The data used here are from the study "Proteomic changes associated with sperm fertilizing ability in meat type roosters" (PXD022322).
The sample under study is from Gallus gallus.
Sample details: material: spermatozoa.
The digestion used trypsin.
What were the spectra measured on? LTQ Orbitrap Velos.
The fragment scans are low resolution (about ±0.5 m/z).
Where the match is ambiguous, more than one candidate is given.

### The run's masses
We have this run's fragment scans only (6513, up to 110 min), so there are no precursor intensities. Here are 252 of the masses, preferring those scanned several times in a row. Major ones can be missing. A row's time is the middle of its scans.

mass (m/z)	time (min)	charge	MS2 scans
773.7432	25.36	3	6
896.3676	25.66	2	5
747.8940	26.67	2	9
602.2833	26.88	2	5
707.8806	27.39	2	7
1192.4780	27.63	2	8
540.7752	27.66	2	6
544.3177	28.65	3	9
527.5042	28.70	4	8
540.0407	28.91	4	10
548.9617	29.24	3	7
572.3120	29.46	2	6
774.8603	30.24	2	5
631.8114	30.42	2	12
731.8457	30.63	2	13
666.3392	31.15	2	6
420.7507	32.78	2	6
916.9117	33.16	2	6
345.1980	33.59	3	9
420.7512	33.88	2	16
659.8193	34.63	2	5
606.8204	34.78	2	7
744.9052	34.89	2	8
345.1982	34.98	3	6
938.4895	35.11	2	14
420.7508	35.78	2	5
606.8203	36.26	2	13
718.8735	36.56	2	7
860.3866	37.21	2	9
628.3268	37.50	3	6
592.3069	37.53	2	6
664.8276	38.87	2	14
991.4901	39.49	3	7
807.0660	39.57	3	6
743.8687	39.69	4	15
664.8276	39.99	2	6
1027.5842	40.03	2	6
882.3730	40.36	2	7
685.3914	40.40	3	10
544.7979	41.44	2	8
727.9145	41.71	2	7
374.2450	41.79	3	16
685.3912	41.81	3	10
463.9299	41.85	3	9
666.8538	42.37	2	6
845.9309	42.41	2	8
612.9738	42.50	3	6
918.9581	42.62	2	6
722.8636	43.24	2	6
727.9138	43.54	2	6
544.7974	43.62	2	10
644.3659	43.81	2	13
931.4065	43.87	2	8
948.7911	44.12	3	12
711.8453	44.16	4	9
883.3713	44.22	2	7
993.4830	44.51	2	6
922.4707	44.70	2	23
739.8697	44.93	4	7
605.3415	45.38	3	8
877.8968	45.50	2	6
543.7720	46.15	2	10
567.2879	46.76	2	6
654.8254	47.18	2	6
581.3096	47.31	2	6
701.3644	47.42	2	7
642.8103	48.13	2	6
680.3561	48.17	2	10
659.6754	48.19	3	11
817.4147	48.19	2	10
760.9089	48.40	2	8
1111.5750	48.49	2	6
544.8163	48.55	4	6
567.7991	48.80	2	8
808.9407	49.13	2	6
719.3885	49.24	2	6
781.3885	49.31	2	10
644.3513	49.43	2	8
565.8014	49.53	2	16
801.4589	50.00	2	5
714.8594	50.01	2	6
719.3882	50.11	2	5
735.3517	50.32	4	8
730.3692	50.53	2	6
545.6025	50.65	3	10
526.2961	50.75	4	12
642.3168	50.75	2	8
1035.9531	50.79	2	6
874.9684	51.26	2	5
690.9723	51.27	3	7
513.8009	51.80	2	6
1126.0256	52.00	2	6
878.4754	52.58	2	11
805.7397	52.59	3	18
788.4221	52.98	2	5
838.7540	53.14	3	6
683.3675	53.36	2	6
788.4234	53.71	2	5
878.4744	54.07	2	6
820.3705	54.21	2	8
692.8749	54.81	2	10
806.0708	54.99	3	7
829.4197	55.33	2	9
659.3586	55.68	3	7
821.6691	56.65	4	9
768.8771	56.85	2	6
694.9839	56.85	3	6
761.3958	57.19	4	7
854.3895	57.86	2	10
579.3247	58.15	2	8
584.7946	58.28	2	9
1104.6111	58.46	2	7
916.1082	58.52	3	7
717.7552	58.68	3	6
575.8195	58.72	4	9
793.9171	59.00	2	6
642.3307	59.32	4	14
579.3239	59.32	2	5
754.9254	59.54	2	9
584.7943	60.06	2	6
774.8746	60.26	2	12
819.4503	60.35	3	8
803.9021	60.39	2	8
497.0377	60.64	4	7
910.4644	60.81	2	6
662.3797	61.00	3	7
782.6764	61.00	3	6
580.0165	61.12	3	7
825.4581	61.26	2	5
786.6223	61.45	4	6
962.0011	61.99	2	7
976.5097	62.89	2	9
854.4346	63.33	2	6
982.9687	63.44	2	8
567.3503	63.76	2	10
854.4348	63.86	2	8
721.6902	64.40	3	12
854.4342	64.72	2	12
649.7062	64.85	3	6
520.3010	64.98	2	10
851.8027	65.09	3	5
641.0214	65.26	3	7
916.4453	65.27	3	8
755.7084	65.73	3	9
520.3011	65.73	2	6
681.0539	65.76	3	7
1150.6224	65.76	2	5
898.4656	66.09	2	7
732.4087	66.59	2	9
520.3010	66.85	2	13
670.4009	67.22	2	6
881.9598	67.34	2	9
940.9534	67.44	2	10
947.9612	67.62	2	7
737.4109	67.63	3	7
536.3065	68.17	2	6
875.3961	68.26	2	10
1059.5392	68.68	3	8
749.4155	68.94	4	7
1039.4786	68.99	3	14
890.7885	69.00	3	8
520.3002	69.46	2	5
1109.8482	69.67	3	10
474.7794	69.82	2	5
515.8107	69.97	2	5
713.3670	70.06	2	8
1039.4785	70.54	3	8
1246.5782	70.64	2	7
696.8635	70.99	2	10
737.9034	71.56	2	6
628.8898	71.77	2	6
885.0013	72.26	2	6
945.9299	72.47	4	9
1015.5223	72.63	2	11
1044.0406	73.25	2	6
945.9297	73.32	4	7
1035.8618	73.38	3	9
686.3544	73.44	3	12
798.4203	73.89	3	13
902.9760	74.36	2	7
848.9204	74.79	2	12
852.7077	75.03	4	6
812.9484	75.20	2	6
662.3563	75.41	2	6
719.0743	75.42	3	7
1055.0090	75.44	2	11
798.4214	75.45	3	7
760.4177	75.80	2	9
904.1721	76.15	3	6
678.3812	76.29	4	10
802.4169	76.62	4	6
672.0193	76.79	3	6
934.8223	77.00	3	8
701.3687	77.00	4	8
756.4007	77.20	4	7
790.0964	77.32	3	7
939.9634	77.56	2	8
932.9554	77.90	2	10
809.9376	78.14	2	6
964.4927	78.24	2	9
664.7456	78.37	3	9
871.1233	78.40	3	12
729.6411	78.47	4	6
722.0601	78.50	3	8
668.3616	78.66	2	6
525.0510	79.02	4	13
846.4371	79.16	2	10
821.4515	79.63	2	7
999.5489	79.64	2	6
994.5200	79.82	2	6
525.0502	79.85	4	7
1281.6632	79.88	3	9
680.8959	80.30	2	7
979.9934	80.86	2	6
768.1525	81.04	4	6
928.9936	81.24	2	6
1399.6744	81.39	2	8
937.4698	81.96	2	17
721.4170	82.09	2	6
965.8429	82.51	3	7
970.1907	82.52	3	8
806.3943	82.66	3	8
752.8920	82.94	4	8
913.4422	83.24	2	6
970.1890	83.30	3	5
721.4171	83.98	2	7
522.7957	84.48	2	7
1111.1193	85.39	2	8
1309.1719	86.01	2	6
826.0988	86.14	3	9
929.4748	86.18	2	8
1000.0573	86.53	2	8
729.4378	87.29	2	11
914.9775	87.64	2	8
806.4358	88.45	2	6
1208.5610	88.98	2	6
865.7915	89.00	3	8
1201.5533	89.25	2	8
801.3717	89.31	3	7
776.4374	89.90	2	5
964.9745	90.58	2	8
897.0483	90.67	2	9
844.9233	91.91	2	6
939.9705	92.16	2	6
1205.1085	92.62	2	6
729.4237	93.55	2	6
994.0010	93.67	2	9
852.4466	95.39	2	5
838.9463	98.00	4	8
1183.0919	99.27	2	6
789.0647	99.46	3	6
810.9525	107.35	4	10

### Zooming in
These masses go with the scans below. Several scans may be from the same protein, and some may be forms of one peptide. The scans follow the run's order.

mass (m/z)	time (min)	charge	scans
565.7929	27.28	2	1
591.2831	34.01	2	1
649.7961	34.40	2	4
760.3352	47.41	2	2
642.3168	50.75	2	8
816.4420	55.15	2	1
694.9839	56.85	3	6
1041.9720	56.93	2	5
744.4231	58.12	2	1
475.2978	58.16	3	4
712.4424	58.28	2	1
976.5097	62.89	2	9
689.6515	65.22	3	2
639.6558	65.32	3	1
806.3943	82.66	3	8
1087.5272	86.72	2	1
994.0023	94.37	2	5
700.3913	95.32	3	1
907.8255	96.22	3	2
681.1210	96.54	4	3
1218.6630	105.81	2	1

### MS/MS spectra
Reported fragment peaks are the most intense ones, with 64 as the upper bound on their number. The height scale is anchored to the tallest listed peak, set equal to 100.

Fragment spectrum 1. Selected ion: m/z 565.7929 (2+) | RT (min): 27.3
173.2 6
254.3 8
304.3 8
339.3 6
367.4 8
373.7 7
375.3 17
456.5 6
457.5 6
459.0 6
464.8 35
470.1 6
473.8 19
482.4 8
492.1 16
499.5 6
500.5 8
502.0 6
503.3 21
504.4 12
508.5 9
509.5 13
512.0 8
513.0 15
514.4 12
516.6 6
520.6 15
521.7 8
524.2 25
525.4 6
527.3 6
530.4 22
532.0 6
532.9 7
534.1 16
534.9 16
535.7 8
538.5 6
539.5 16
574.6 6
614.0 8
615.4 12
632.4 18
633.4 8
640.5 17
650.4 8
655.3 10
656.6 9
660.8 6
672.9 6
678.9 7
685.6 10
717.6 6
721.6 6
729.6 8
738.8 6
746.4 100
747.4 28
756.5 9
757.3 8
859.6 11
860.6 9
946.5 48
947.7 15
Explained peaks: {"y2+": 304.3, "y3+": 375.3, "y4+": 503.3, "y5+": 632.4, "y6+": 746.4, "y7+": 859.6, "y8+": 946.5, "y8++": 473.8, "y9++": 509.5, "b7+": 756.5, "y8-H2O++": 464.8, "b3-H2O+": 254.3, "b5-NH3+": 482.4, "y5+ isotope": 633.4, "y6+ isotope": 747.4, "y8+ isotope": 947.7}
Candidates, best first:
- LASINEQAER, probability 99%
From: Dynein axonemal heavy chain 8 (DNAH8, A0A8V0ZII5)

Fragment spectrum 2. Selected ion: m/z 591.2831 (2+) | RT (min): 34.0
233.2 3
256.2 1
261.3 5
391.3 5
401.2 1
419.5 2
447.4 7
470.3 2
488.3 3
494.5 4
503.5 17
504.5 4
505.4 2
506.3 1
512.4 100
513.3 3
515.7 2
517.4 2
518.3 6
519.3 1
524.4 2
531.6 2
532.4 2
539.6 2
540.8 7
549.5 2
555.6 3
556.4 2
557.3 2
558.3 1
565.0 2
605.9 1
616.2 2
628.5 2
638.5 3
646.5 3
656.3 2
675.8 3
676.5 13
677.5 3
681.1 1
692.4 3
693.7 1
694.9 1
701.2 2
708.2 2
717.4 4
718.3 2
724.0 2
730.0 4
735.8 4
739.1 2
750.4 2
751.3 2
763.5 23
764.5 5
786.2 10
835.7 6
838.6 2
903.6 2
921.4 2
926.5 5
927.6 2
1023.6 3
Explained peaks: {"y2+": 261.3, "y3+": 447.4, "y4+": 518.3, "y6+": 676.5, "y7+": 763.5, "y8+": 926.5, "y9+": 1023.6, "y9++": 512.4, "y10++": 540.8, "b9+": 921.4, "y9-H2O++": 503.5, "b5-H2O+": 488.3, "b7-H2O+": 646.5, "b8-H2O+": 717.4, "b9-H2O+": 903.6, "a4+": 391.3, "y4+ isotope": 519.3, "y6+ isotope": 677.5, "b8-H2O+ isotope": 718.3, "y7+ isotope": 764.5, "y8+ isotope": 927.6}
Candidates, best first:
- TGPYSSAAWNK, probability 99%
From: Sperm microtubule inner protein 6 (C9orf24, A0A8V0Y8P9)

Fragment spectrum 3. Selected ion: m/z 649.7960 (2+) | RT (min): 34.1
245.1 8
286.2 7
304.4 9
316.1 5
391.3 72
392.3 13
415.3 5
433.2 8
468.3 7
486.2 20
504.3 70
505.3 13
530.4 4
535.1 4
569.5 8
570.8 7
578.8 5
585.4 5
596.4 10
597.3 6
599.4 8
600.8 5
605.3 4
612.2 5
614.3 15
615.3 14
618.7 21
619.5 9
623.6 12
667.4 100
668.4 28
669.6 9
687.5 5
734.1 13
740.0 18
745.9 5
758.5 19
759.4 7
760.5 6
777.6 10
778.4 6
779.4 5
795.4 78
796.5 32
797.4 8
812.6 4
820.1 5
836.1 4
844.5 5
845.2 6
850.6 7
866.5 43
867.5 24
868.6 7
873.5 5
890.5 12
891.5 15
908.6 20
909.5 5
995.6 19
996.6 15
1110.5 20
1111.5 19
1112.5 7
Explained peaks: {"y3+": 391.3, "y5+": 667.4, "y6+": 795.4, "y7+": 866.5, "y8+": 995.6, "y9+": 1110.5, "y10++": 599.4, "b4+": 433.2, "b8+": 908.6, "b4-H2O+": 415.3, "b5-H2O+": 486.2, "b6-H2O+": 614.3, "b8-H2O+": 890.5, "b8-NH3+": 891.5, "y2+ or b3+": 304.4, "b5+ or y4+": 504.3, "y3+ isotope": 392.3, "y5+ isotope": 668.4, "y6+ isotope": 796.5, "y7+ isotope": 867.5, "b8+ isotope": 909.5, "y8+ isotope": 996.6}
Candidates, best first:
- TSDEAQYLSER, probability 99%
From: Adenylate kinase 9 (AK9, A0A8V0YPK2)

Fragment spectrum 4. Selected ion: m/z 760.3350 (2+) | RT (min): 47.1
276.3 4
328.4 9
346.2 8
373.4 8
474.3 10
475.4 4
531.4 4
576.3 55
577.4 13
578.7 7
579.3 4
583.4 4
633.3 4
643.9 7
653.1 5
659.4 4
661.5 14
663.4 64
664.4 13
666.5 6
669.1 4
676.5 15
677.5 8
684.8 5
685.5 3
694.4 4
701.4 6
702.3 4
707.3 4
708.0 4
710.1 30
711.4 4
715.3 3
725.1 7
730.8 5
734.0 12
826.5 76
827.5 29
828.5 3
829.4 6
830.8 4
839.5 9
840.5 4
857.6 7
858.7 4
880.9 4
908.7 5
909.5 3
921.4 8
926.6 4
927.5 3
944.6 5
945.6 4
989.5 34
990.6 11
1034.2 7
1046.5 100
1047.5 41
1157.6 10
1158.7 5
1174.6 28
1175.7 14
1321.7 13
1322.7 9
Explained peaks: {"y5+": 576.3, "y6+": 663.4, "y7+": 826.5, "y8+": 989.5, "y9+": 1046.5, "y10+": 1174.6, "y11+": 1321.7, "y11++": 661.5, "y12++": 710.1, "b3+": 346.2, "b4+": 474.3, "b5+": 531.4, "b6+": 694.4, "b7+": 857.6, "b8+": 944.6, "y10-NH3+": 1157.6, "b3-H2O+": 328.4, "b6-H2O+": 676.5, "b7-H2O+": 839.5, "a6+": 666.5, "a7+": 829.4, "b4+ isotope": 475.4, "y5+ isotope": 577.4, "y6+ isotope": 664.4, "b6-H2O+ isotope": 677.5, "y7+ isotope": 827.5, "b7+ isotope": 858.7, "b8+ isotope": 945.6, "y8+ isotope": 990.6, "y9+ isotope": 1047.5, "y10-NH3+ isotope": 1158.7, "y10+ isotope": 1175.7, "y11+ isotope": 1322.7}
Candidates, best first:
- TPFQGYYSPC[Carbamidomethyl]SGR, probability 99%
From: Sperm microtubule inner protein 6 (C9orf24, A0A8V0Y8P9)

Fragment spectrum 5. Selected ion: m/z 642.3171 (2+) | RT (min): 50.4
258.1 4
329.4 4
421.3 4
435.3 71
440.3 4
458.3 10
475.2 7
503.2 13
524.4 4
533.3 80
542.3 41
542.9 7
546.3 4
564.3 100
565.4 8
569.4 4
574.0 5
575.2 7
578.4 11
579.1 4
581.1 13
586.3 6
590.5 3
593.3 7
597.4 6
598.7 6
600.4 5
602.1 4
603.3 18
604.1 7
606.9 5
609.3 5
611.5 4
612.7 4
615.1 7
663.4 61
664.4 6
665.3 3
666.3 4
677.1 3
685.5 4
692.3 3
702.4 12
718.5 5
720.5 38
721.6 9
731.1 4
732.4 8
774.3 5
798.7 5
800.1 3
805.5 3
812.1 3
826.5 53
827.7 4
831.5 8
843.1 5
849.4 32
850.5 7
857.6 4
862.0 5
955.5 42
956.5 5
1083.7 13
Explained peaks: {"y3+": 435.3, "y4+": 564.3, "y5+": 663.4, "y6+": 826.5, "y7+": 955.5, "y8+": 1083.7, "y8++": 542.3, "b3+": 329.4, "b4+": 458.3, "b6+": 720.5, "b7+": 849.4, "y8-H2O++": 533.3, "b4-H2O+": 440.3, "b5-H2O+": 603.3, "b6-H2O+": 702.4, "b7-H2O+": 831.5, "y4+ isotope": 565.4, "y5+ isotope": 664.4, "b6+ isotope": 721.6, "y6+ isotope": 827.7, "b7+ isotope": 850.5, "y7+ isotope": 956.5}
Candidates, best first:
- SLQEYVEPYR, probability 99%
From: Acrosin (ACR, A0A1D5NYZ9)

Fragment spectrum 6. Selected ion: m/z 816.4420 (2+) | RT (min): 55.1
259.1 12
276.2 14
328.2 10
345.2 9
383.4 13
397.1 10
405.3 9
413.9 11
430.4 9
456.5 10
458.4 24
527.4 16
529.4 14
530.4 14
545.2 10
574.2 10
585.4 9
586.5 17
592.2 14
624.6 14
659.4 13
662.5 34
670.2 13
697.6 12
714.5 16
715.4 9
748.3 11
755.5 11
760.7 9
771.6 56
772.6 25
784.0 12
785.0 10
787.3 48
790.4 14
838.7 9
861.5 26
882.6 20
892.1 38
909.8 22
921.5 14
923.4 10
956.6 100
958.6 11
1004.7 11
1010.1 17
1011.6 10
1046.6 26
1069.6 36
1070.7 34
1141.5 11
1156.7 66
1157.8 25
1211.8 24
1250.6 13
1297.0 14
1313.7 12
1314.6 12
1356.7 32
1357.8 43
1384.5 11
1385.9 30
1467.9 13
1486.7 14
Explained peaks: {"y5+": 529.4, "y6+": 586.5, "y7+": 714.5, "y8+": 771.6, "y10+": 956.6, "y11+": 1069.6, "y12+": 1156.7, "y14+": 1356.7, "b2+": 276.2, "b8+": 861.5, "b10+": 1046.6, "b13+": 1313.7, "y7-NH3+": 697.6, "b2-NH3+": 259.1, "b3-H2O+": 345.2, "b4-H2O+": 458.4, "b6-NH3+": 659.4, "b15-H2O+ or y15-NH3+": 1467.9, "y7+ isotope": 715.4, "y8+ isotope": 772.6, "y12+ isotope": 1157.8, "b13+ isotope": 1314.6}
Candidates, best first:
- FQSISLGQGQGPIATK, probability 99%
From: Dynein axonemal heavy chain 12 (DNAH12, A0A8V1ACC8)

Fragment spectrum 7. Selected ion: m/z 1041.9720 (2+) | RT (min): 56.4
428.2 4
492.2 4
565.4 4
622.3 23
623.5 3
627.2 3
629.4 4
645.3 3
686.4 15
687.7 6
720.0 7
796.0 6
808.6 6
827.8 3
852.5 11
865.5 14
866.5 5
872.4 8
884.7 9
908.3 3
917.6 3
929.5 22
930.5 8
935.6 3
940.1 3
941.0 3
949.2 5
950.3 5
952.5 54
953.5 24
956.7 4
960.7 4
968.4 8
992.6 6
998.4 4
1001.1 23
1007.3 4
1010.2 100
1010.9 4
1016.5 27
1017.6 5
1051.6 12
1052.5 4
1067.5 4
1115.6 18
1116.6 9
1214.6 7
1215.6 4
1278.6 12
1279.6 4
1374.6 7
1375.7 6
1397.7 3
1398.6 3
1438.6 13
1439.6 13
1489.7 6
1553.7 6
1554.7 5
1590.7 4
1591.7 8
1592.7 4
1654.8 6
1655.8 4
Explained peaks: {"y4+": 492.2, "y5+": 629.4, "y6+": 686.4, "y7+": 872.4, "y8+": 929.5, "y9+": 1016.5, "y10+": 1115.6, "y11+": 1278.6, "y12+": 1438.6, "y12++": 720.0, "y13+": 1553.7, "y14+": 1654.8, "y15++": 884.7, "y17++": 992.6, "b6+": 645.3, "b8+": 968.4, "b9+": 1067.5, "b12+": 1397.7, "b14+": 1591.7, "y9-H2O+": 998.4, "b8-H2O+": 950.3, "y8+ isotope": 930.5, "y9+ isotope": 1017.6, "y10+ isotope": 1116.6, "y11+ isotope": 1279.6, "b12+ isotope": 1398.6, "y12+ isotope": 1439.6, "y13+ isotope": 1554.7, "b14+ isotope": 1592.7, "y14+ isotope": 1655.8}
Candidates, best first:
- VSELTDC[Carbamidomethyl]YVSGWGHM[Oxidation]GLR, probability 99%
From: Acrosin (ACR, A0A1D5NYZ9)

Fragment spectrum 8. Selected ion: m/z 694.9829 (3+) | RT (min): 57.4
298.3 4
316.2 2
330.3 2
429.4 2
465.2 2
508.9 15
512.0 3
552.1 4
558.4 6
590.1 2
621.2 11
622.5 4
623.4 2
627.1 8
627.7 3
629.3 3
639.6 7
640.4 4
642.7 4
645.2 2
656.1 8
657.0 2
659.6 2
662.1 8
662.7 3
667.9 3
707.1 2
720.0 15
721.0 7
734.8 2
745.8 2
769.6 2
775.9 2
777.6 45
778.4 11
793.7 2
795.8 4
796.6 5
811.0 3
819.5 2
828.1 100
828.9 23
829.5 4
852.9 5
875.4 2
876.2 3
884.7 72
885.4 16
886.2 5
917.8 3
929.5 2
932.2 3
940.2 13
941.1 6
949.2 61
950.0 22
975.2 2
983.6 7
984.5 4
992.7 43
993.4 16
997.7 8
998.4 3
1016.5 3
The same neutral mass as scan 7, at another charge. Recurring here: that scan's b6+, y5+, y8+, y9+, y12++, y15++ and y17++.
Explained peaks: {"y5+": 629.3, "y8+": 929.5, "y9+": 1016.5, "y9++": 508.9, "y10++": 558.4, "y12++": 720.0, "y13++": 777.6, "y14++": 828.1, "y15++": 884.7, "y16++": 949.2, "y17++": 992.7, "b3+": 316.2, "b6+": 645.2, "y16-H2O++": 940.2, "y17-H2O+++": 656.1, "y16-H2O+++ or b6-H2O+": 627.1}
Candidates, best first:
- VSELTDC[Carbamidomethyl]YVSGWGHM[Oxidation]GLR, probability 99%
From: Acrosin (ACR, A0A1D5NYZ9)

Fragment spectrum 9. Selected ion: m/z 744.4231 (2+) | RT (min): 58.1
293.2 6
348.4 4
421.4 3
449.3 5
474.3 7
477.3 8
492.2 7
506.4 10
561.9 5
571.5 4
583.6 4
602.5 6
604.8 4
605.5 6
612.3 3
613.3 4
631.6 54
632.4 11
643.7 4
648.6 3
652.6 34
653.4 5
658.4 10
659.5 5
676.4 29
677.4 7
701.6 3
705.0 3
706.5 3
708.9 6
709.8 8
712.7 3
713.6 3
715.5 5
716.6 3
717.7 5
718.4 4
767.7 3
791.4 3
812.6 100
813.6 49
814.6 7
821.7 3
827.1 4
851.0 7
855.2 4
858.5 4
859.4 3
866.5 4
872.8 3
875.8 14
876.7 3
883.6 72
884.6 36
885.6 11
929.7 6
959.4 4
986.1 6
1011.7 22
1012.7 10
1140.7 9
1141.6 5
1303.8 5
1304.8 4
Explained peaks: {"y3+": 474.3, "y4+": 602.5, "y5+": 715.5, "y6+": 812.6, "y7+": 883.6, "y8+": 1011.7, "y8++": 506.4, "y9+": 1140.7, "y10+": 1303.8, "y10++": 652.6, "b3+": 348.4, "b4+": 477.3, "b5+": 605.5, "b6+": 676.4, "y7-NH3+": 866.5, "b6-H2O+": 658.4, "a4+": 449.3, "b6+ isotope": 677.4, "y5+ isotope": 716.6, "y6+ isotope": 813.6, "y7+ isotope": 884.6, "y8+ isotope": 1012.7, "y9+ isotope": 1141.6, "y10+ isotope": 1304.8}
Candidates, best first:
- AIYEKAPLQLWR, probability 99%
From: Sperm microtubule inner protein 6 (C9orf24, A0A8V0Y8P9)

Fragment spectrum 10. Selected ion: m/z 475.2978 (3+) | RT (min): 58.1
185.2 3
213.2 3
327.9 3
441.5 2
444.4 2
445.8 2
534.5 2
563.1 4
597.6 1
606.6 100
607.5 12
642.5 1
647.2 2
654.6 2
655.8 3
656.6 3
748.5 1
Explained peaks: {"y6+": 654.6, "y6++": 327.9, "y10++": 563.1, "y11++": 606.6, "y12++": 655.8, "b2+": 213.2, "b6+": 642.5, "a2+": 185.2}
Candidates, best first:
- LVSGWVKPIVIGR, probability 99%
From: Isocitrate dehydrogenase [NADP] (IDH1, A0A8V0ZPK4)

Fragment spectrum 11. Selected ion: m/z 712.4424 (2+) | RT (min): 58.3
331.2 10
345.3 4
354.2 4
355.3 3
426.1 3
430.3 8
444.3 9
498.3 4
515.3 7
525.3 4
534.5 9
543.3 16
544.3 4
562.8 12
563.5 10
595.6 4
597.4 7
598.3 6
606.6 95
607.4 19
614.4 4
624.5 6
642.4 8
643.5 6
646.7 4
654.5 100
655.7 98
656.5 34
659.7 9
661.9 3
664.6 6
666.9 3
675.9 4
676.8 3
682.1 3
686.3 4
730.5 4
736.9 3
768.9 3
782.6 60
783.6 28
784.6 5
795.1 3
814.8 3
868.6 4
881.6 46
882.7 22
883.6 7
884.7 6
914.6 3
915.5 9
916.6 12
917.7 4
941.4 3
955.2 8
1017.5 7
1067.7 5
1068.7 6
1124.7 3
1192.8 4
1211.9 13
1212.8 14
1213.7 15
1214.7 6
The same neutral mass as scan 10, at another charge and at about the same time. Recurring here: scan 10's b6+, y6+, y10++ and y11++.
Explained peaks: {"y3+": 345.3, "y4+": 444.3, "y6+": 654.5, "y7+": 782.6, "y8+": 881.6, "y9+": 1067.7, "y9++": 534.5, "y10+": 1124.7, "y10++": 562.8, "y11+": 1211.9, "y11++": 606.6, "b5+": 543.3, "b6+": 642.4, "b11+": 1192.8, "b5-H2O+": 525.3, "b6-H2O+": 624.5, "a5+": 515.3, "a6+": 614.4, "b5+ isotope": 544.3, "y7+ isotope": 783.6, "y8+ isotope": 882.7}
Candidates, best first:
- LVSGWVKPIVIGR, probability 99%
From: Isocitrate dehydrogenase [NADP] (IDH1, A0A8V0ZPK4)

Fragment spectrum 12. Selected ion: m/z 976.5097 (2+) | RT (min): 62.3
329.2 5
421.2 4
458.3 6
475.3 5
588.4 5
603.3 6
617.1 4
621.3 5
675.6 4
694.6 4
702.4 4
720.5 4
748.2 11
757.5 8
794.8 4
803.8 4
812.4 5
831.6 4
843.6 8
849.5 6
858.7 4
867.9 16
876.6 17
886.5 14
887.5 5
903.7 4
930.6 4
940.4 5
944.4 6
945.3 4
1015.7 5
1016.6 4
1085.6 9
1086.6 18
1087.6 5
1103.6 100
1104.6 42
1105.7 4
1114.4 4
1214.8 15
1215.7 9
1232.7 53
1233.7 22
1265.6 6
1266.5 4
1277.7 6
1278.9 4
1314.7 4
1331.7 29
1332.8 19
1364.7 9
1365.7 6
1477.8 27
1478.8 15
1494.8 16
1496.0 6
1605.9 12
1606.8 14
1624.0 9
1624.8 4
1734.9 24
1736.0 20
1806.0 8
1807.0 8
Against scan 5, this peptide measures about 668.39 Da heavier. Shared peaks include scan 5's b6+ and b7+. Moved by the same mass: that scan's y3+ to 1103.6 (y9+ here), y4+ to 1232.7 (y10+ here), y5+ to 1331.7 (y11+ here), y6+ to 1494.8 (y12+ here), y7+ to 1624.0 (y13+ here).
Explained peaks: {"y4+": 475.3, "y5+": 588.4, "y7+": 843.6, "y9+": 1103.6, "y10+": 1232.7, "y11+": 1331.7, "y12+": 1494.8, "y12++": 748.2, "y13+": 1624.0, "y13++": 812.4, "y14++": 876.6, "b5+": 621.3, "b6+": 720.5, "b7+": 849.5, "b10+": 1265.6, "b11+": 1364.7, "b12+": 1477.8, "b13+": 1605.9, "b14+": 1734.9, "b15+": 1806.0, "y9-H2O+": 1085.6, "y9-NH3+": 1086.6, "y10-H2O+": 1214.8, "y11-NH3+": 1314.7, "y13-NH3+": 1606.8, "b5-H2O+": 603.3, "b6-H2O+": 702.4, "b7-H2O+": 831.6, "y9-NH3+ isotope": 1087.6, "y9+ isotope": 1104.6, "y10+ isotope": 1233.7, "b10+ isotope": 1266.5, "y11+ isotope": 1332.8, "b11+ isotope": 1365.7, "b12+ isotope": 1478.8, "y12+ isotope": 1496.0, "y13+ isotope": 1624.8, "b14+ isotope": 1736.0, "b15+ isotope": 1807.0}
Candidates, best first:
- SLQEYVEPYRVLQEAK, probability 99%
From: Acrosin (ACR, A0A1D5NYZ9)

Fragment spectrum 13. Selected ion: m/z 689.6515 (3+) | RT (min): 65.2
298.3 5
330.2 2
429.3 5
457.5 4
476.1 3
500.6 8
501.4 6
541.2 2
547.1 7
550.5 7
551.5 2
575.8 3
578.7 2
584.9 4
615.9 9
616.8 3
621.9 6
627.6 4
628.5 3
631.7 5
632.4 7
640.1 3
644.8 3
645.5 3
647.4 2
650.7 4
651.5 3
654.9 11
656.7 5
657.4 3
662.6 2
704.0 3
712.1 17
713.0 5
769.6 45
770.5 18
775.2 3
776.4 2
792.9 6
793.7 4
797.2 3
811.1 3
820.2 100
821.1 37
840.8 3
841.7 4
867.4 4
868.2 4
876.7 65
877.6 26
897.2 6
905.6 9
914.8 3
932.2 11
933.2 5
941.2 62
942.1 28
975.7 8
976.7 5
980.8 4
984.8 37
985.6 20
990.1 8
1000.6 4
Against scan 8, the neutral mass is about 15.99 Da lighter. Moved by the same mass, divided by the ion's charge: scan 8's y9+ to 1000.6, y12++ to 712.1, y13++ to 769.6, y14++ to 820.2, y15++ to 876.7.
Explained peaks: {"y9+": 1000.6, "y12++": 712.1, "y13++": 769.6, "y14++": 820.2, "y15++": 876.7, "y16++": 941.2, "y17++": 984.8, "b4+": 429.3, "y16-H2O++": 932.2}
Candidates, best first:
- VSELTDC[Carbamidomethyl]YVSGWGHMGLR, probability 99%
From: Acrosin (ACR, A0A1D5NYZ9)

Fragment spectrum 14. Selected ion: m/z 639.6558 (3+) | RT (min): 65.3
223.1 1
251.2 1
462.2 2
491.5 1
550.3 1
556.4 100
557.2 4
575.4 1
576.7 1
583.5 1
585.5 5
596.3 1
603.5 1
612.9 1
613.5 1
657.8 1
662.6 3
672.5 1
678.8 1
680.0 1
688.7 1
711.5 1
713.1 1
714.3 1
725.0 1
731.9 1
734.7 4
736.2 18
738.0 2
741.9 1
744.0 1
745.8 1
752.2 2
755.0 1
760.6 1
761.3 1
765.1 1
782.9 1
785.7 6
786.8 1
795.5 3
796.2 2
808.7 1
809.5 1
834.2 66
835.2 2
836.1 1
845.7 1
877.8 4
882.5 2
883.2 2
Explained peaks: {"y10++": 662.6, "y11++": 736.2, "y12++": 785.7, "y13++": 834.2, "y14++": 877.8, "y14+++": 585.5}
Candidates, best first:
- YSPVFVNEDKYITWR, probability 99%
From: Sperm microtubule inner protein 6 (C9orf24, A0A8V0Y8P9)

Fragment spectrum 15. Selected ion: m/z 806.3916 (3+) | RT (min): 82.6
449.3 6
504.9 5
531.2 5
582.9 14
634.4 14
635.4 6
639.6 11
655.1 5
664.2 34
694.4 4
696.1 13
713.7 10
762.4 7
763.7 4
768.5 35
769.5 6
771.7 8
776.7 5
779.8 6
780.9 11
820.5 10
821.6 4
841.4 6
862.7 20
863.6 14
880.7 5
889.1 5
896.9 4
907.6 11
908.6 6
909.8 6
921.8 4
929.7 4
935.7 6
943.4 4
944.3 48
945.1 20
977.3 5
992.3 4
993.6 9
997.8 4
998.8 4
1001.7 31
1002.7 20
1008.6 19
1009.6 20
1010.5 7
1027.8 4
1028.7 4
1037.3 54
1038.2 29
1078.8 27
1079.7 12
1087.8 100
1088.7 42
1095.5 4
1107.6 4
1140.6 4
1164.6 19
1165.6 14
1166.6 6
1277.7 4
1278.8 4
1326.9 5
Explained peaks: {"y4+": 449.3, "y6+": 634.4, "y7+": 820.5, "y8+": 907.6, "y9+": 1008.6, "y9++": 504.9, "y10+": 1107.6, "y11+": 1164.6, "y11++": 582.9, "y12+": 1277.7, "y12++": 639.6, "y13++": 696.1, "y15++": 862.7, "y16++": 944.3, "y17++": 1001.7, "y18++": 1037.3, "y19++": 1087.8, "y20+++": 768.5, "b5+": 531.2, "b6+": 694.4, "b7+": 841.4, "b9+": 1140.6, "y19-H2O++": 1078.8, "b8-H2O+": 1009.6, "y6+ isotope": 635.4, "y7+ isotope": 821.6, "y8+ isotope": 908.6, "y11+ isotope": 1165.6, "y12+ isotope": 1278.8}
Candidates, best first:
- DKTADYFWLIGVTSWGKGC[Carbamidomethyl]GR, probability 99%
From: Acrosin (ACR, A0A1D5NYZ9)

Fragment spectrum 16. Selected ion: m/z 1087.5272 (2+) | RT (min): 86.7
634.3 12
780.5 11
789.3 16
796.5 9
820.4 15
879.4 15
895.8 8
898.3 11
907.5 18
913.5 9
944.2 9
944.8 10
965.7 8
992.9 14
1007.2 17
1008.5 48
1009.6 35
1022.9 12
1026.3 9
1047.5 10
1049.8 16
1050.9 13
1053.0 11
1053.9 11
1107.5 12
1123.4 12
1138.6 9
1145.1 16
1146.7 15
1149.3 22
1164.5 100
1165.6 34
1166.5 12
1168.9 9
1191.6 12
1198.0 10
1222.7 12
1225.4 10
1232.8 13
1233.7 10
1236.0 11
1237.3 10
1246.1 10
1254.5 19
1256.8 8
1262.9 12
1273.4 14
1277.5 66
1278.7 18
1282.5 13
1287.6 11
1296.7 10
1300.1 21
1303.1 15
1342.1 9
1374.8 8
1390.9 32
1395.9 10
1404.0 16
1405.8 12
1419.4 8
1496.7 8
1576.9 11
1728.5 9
Relative to scan 15, this peptide measures about 243.11 Da lighter. Recurring here: that scan's y6+, y7+, y8+, y9+, y10+, y11+, y12+ and y16++.
Explained peaks: {"y6+": 634.3, "y7+": 820.4, "y8+": 907.5, "y9+": 1008.5, "y10+": 1107.5, "y11+": 1164.5, "y12+": 1277.5, "y13+": 1390.9, "y14+": 1576.9, "y16++": 944.2, "b7-H2O+": 879.4, "y9+ isotope": 1009.6, "y11+ isotope": 1165.6, "y12+ isotope": 1278.7}
Candidates, best first:
- TADYFWLIGVTSWGKGC[Carbamidomethyl]GR, probability 99%
From: Acrosin (ACR, A0A1D5NYZ9)

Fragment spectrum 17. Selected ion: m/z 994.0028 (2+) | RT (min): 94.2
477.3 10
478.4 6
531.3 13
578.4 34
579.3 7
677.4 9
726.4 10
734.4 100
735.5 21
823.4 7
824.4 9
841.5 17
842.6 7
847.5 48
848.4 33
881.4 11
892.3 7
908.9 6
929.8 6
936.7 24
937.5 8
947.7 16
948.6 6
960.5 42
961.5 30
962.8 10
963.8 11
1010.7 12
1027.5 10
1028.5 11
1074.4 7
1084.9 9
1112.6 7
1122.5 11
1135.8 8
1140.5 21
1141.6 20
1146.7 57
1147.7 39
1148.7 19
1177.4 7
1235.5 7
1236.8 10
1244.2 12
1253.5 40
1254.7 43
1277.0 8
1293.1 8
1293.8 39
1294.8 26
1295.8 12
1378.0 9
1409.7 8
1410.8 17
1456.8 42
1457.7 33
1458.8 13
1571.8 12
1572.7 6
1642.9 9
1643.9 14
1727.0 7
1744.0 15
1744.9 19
Against scan 15, this peptide measures about 430.16 Da lighter. Recurring here: that scan's b5+, b7+ and b9+. Moved by the same mass: scan 15's y8+ to 477.3 (y4+ here), y9+ to 578.4 (y5+ here), y10+ to 677.4 (y6+ here), y11+ to 734.4 (y7+ here), y12+ to 847.5 (y8+ here).
Explained peaks: {"y4+": 477.3, "y5+": 578.4, "y6+": 677.4, "y7+": 734.4, "y8+": 847.5, "y9+": 960.5, "y10+": 1146.7, "y11+": 1293.8, "y12+": 1456.8, "y13+": 1571.8, "y14+": 1642.9, "y15+": 1744.0, "y16++": 936.7, "b5+": 531.3, "b7+": 841.5, "b8+": 1027.5, "b9+": 1140.5, "b10+": 1253.5, "b12+": 1409.7, "y15-NH3+": 1727.0, "b7-H2O+": 823.4, "b7-NH3+": 824.4, "b9-H2O+": 1122.5, "b10-H2O+": 1235.5, "a9+": 1112.6, "y5+ isotope": 579.3, "y7+ isotope": 735.5, "b7+ isotope": 842.6, "y8+ isotope": 848.4, "y9+ isotope": 961.5, "y10+ isotope": 1147.7, "y11+ isotope": 1294.8, "y12+ isotope": 1457.7, "y13+ isotope": 1572.7, "y15+ isotope": 1744.9}
Candidates, best first:
- DKTADYFWLIGVTSWGK, probability 99%
From: Acrosin (ACR, A0A1D5NYZ9)

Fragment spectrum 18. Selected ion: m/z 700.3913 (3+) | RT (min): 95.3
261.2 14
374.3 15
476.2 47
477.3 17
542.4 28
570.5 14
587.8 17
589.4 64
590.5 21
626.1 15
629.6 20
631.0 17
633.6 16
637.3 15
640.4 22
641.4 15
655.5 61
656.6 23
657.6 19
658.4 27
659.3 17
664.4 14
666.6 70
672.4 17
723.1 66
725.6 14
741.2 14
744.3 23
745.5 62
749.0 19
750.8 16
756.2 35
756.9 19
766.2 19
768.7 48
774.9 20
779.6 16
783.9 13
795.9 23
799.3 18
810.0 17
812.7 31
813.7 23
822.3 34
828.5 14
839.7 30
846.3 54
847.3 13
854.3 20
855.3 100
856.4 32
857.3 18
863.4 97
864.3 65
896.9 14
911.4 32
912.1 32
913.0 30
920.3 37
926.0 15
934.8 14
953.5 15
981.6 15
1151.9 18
Explained peaks: {"y4+": 476.2, "y5+": 589.4, "y7+": 745.5, "y11++": 631.0, "y12++": 666.6, "y13++": 723.1, "y14++": 779.6, "y16++": 863.4, "b3+": 374.3, "b5+": 542.4, "b6+": 655.5, "b7+": 768.7, "b8+": 839.7, "b14++": 756.2, "b15++": 812.7, "y2+ or b2+": 261.2, "y17++ or b17++": 920.3, "y4+ isotope": 477.3, "y5+ isotope": 590.5, "b6+ isotope": 656.6}
Candidates, best first:
- IFIPAILATNNWGVLSQNK, probability 99%
From: Dynein axonemal heavy chain 8 (DNAH8, A0A8V0ZII5)

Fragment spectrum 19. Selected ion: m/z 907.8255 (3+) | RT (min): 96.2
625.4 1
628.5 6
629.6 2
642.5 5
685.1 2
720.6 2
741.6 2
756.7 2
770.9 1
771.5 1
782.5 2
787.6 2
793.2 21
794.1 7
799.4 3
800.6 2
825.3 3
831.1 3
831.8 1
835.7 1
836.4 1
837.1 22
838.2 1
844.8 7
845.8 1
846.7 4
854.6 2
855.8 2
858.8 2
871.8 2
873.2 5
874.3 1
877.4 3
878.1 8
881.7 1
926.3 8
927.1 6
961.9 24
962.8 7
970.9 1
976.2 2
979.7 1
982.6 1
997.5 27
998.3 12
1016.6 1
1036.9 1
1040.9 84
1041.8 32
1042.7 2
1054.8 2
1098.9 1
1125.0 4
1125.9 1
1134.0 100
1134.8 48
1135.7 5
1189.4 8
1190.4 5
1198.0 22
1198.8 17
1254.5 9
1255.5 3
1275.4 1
Explained peaks: {"y5+": 628.5, "y13++": 720.6, "y15++": 844.8, "y17++": 961.9, "y18++": 997.5, "y20++": 1134.0, "y21++": 1198.0, "y22++": 1254.5, "b5+": 642.5, "y21-H2O+++ or y21-NH3+++": 793.2, "y19++ or y9+": 1040.9, "y5+ isotope": 629.6}
Candidates, best first:
- DVLQWSAAYFTALSKGELLPVKER, probability 99%
From: Ropporin-1-like protein (ROPN1L, A0A8V0X6B1)

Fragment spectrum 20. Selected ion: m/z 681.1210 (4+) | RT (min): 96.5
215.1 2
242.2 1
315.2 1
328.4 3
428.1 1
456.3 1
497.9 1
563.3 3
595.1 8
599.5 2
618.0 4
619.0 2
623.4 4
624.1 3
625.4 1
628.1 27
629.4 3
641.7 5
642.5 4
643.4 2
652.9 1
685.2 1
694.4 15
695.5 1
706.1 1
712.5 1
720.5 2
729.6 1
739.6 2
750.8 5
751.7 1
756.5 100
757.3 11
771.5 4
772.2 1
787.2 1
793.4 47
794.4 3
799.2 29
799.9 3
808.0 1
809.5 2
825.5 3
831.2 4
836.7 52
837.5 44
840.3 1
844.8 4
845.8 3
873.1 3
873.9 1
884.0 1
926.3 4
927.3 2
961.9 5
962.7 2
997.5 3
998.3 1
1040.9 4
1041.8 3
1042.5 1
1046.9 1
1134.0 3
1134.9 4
Explained peaks: {"y19+++": 694.4, "y20+++": 756.5, "y21+++": 799.2, "y22+++": 836.7, "y7-NH3+": 837.5, "y5+ or y11++": 628.1}
Candidates, best first:
- DVLQWSAAYFTALSKGELLPVKER, probability 99%
From: Ropporin-1-like protein (ROPN1L, A0A8V0X6B1)

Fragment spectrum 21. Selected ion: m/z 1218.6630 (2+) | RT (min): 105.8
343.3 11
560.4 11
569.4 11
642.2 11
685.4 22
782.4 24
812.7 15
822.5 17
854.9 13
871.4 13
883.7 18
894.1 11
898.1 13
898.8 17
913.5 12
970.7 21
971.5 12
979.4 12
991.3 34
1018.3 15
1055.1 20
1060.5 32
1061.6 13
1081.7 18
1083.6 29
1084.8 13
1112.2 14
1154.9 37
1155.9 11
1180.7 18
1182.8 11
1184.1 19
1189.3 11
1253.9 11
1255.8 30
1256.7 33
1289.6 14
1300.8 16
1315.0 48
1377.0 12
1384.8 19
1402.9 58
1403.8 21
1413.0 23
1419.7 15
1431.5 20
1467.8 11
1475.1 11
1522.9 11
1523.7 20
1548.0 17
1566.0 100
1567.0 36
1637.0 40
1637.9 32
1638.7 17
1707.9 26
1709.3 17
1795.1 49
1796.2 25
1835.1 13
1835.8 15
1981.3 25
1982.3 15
Relative to scan 19, this peptide measures about 285.14 Da lighter. The peaks in common include that scan's b5+. Shifted by that mass, divided by the ion's charge: scan 19's y5+ to 343.3 (y3+ here), y21++ to 1055.1 (y19++ here).
Explained peaks: {"y3+": 343.3, "y5+": 569.4, "y8+": 883.7, "y9+": 970.7, "y10+": 1083.6, "y11+": 1154.9, "y12+": 1255.8, "y13+": 1402.9, "y14+": 1566.0, "y15+": 1637.0, "y16+": 1707.9, "y17+": 1795.1, "y17++": 898.1, "y19++": 1055.1, "b5+": 642.2, "b8+": 871.4, "y14-H2O+": 1548.0, "b7-H2O+": 782.4, "y18++ or b18++": 991.3, "y18+ or b18+": 1981.3, "y10+ isotope": 1084.8, "y11+ isotope": 1155.9, "y13+ isotope": 1403.8, "y14+ isotope": 1567.0, "y15+ isotope": 1637.9, "y17+ isotope": 1796.2}
Candidates, best first:
- DVLQWSAAYFTALSKGELLPVK, probability 99%
From: Ropporin-1-like protein (ROPN1L, A0A8V0X6B1)

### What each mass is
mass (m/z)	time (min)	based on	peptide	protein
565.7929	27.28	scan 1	LASINEQAER	DNAH8
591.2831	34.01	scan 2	TGPYSSAAWNK	C9orf24
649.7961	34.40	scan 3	TSDEAQYLSER	AK9
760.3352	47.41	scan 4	TPFQGYYSPC[Carbamidomethyl]SGR	C9orf24
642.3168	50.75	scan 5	SLQEYVEPYR	ACR
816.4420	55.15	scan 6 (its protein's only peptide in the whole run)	FQSISLGQGQGPIATK	DNAH12 (rests on one peptide)
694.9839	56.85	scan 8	VSELTDC[Carbamidomethyl]YVSGWGHM[Oxidation]GLR	ACR
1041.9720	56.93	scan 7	VSELTDC[Carbamidomethyl]YVSGWGHM[Oxidation]GLR	ACR
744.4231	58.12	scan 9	AIYEKAPLQLWR	C9orf24
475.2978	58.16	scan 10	LVSGWVKPIVIGR	IDH1
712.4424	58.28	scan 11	LVSGWVKPIVIGR	IDH1
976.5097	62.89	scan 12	SLQEYVEPYRVLQEAK	ACR
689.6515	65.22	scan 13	VSELTDC[Carbamidomethyl]YVSGWGHMGLR	ACR
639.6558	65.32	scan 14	YSPVFVNEDKYITWR	C9orf24
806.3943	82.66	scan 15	DKTADYFWLIGVTSWGKGC[Carbamidomethyl]GR	ACR
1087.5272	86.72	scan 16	TADYFWLIGVTSWGKGC[Carbamidomethyl]GR	ACR
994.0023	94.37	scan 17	DKTADYFWLIGVTSWGK	ACR
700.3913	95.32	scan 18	IFIPAILATNNWGVLSQNK	DNAH8
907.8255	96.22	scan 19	DVLQWSAAYFTALSKGELLPVKER	ROPN1L
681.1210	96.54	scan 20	DVLQWSAAYFTALSKGELLPVKER	ROPN1L
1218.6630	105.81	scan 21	DVLQWSAAYFTALSKGELLPVK	ROPN1L

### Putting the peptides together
- Scans 1 and 18: 2 peptides of Dynein axonemal heavy chain 8 (DNAH8, A0A8V0ZII5). These scans cover residues 273-291 and 3259-3268 of its 4690 residues.
- Scans 2, 4, 9 and 14: 4 peptides of Sperm microtubule inner protein 6 (C9orf24, A0A8V0Y8P9). These scans cover residues 28-39, 98-123 and 188-200 of its 293 residues.
- Scans 5, 7, 8, 12, 13, 15, 16 and 17: 6 peptides of Acrosin (ACR, A0A1D5NYZ9). These scans cover residues 171-204 and 252-272 of its 354 residues.
- Scans 19, 20 and 21: 2 peptides of Ropporin-1-like protein (ROPN1L, A0A8V0X6B1). These scans cover residues 58-81 of its 239 residues.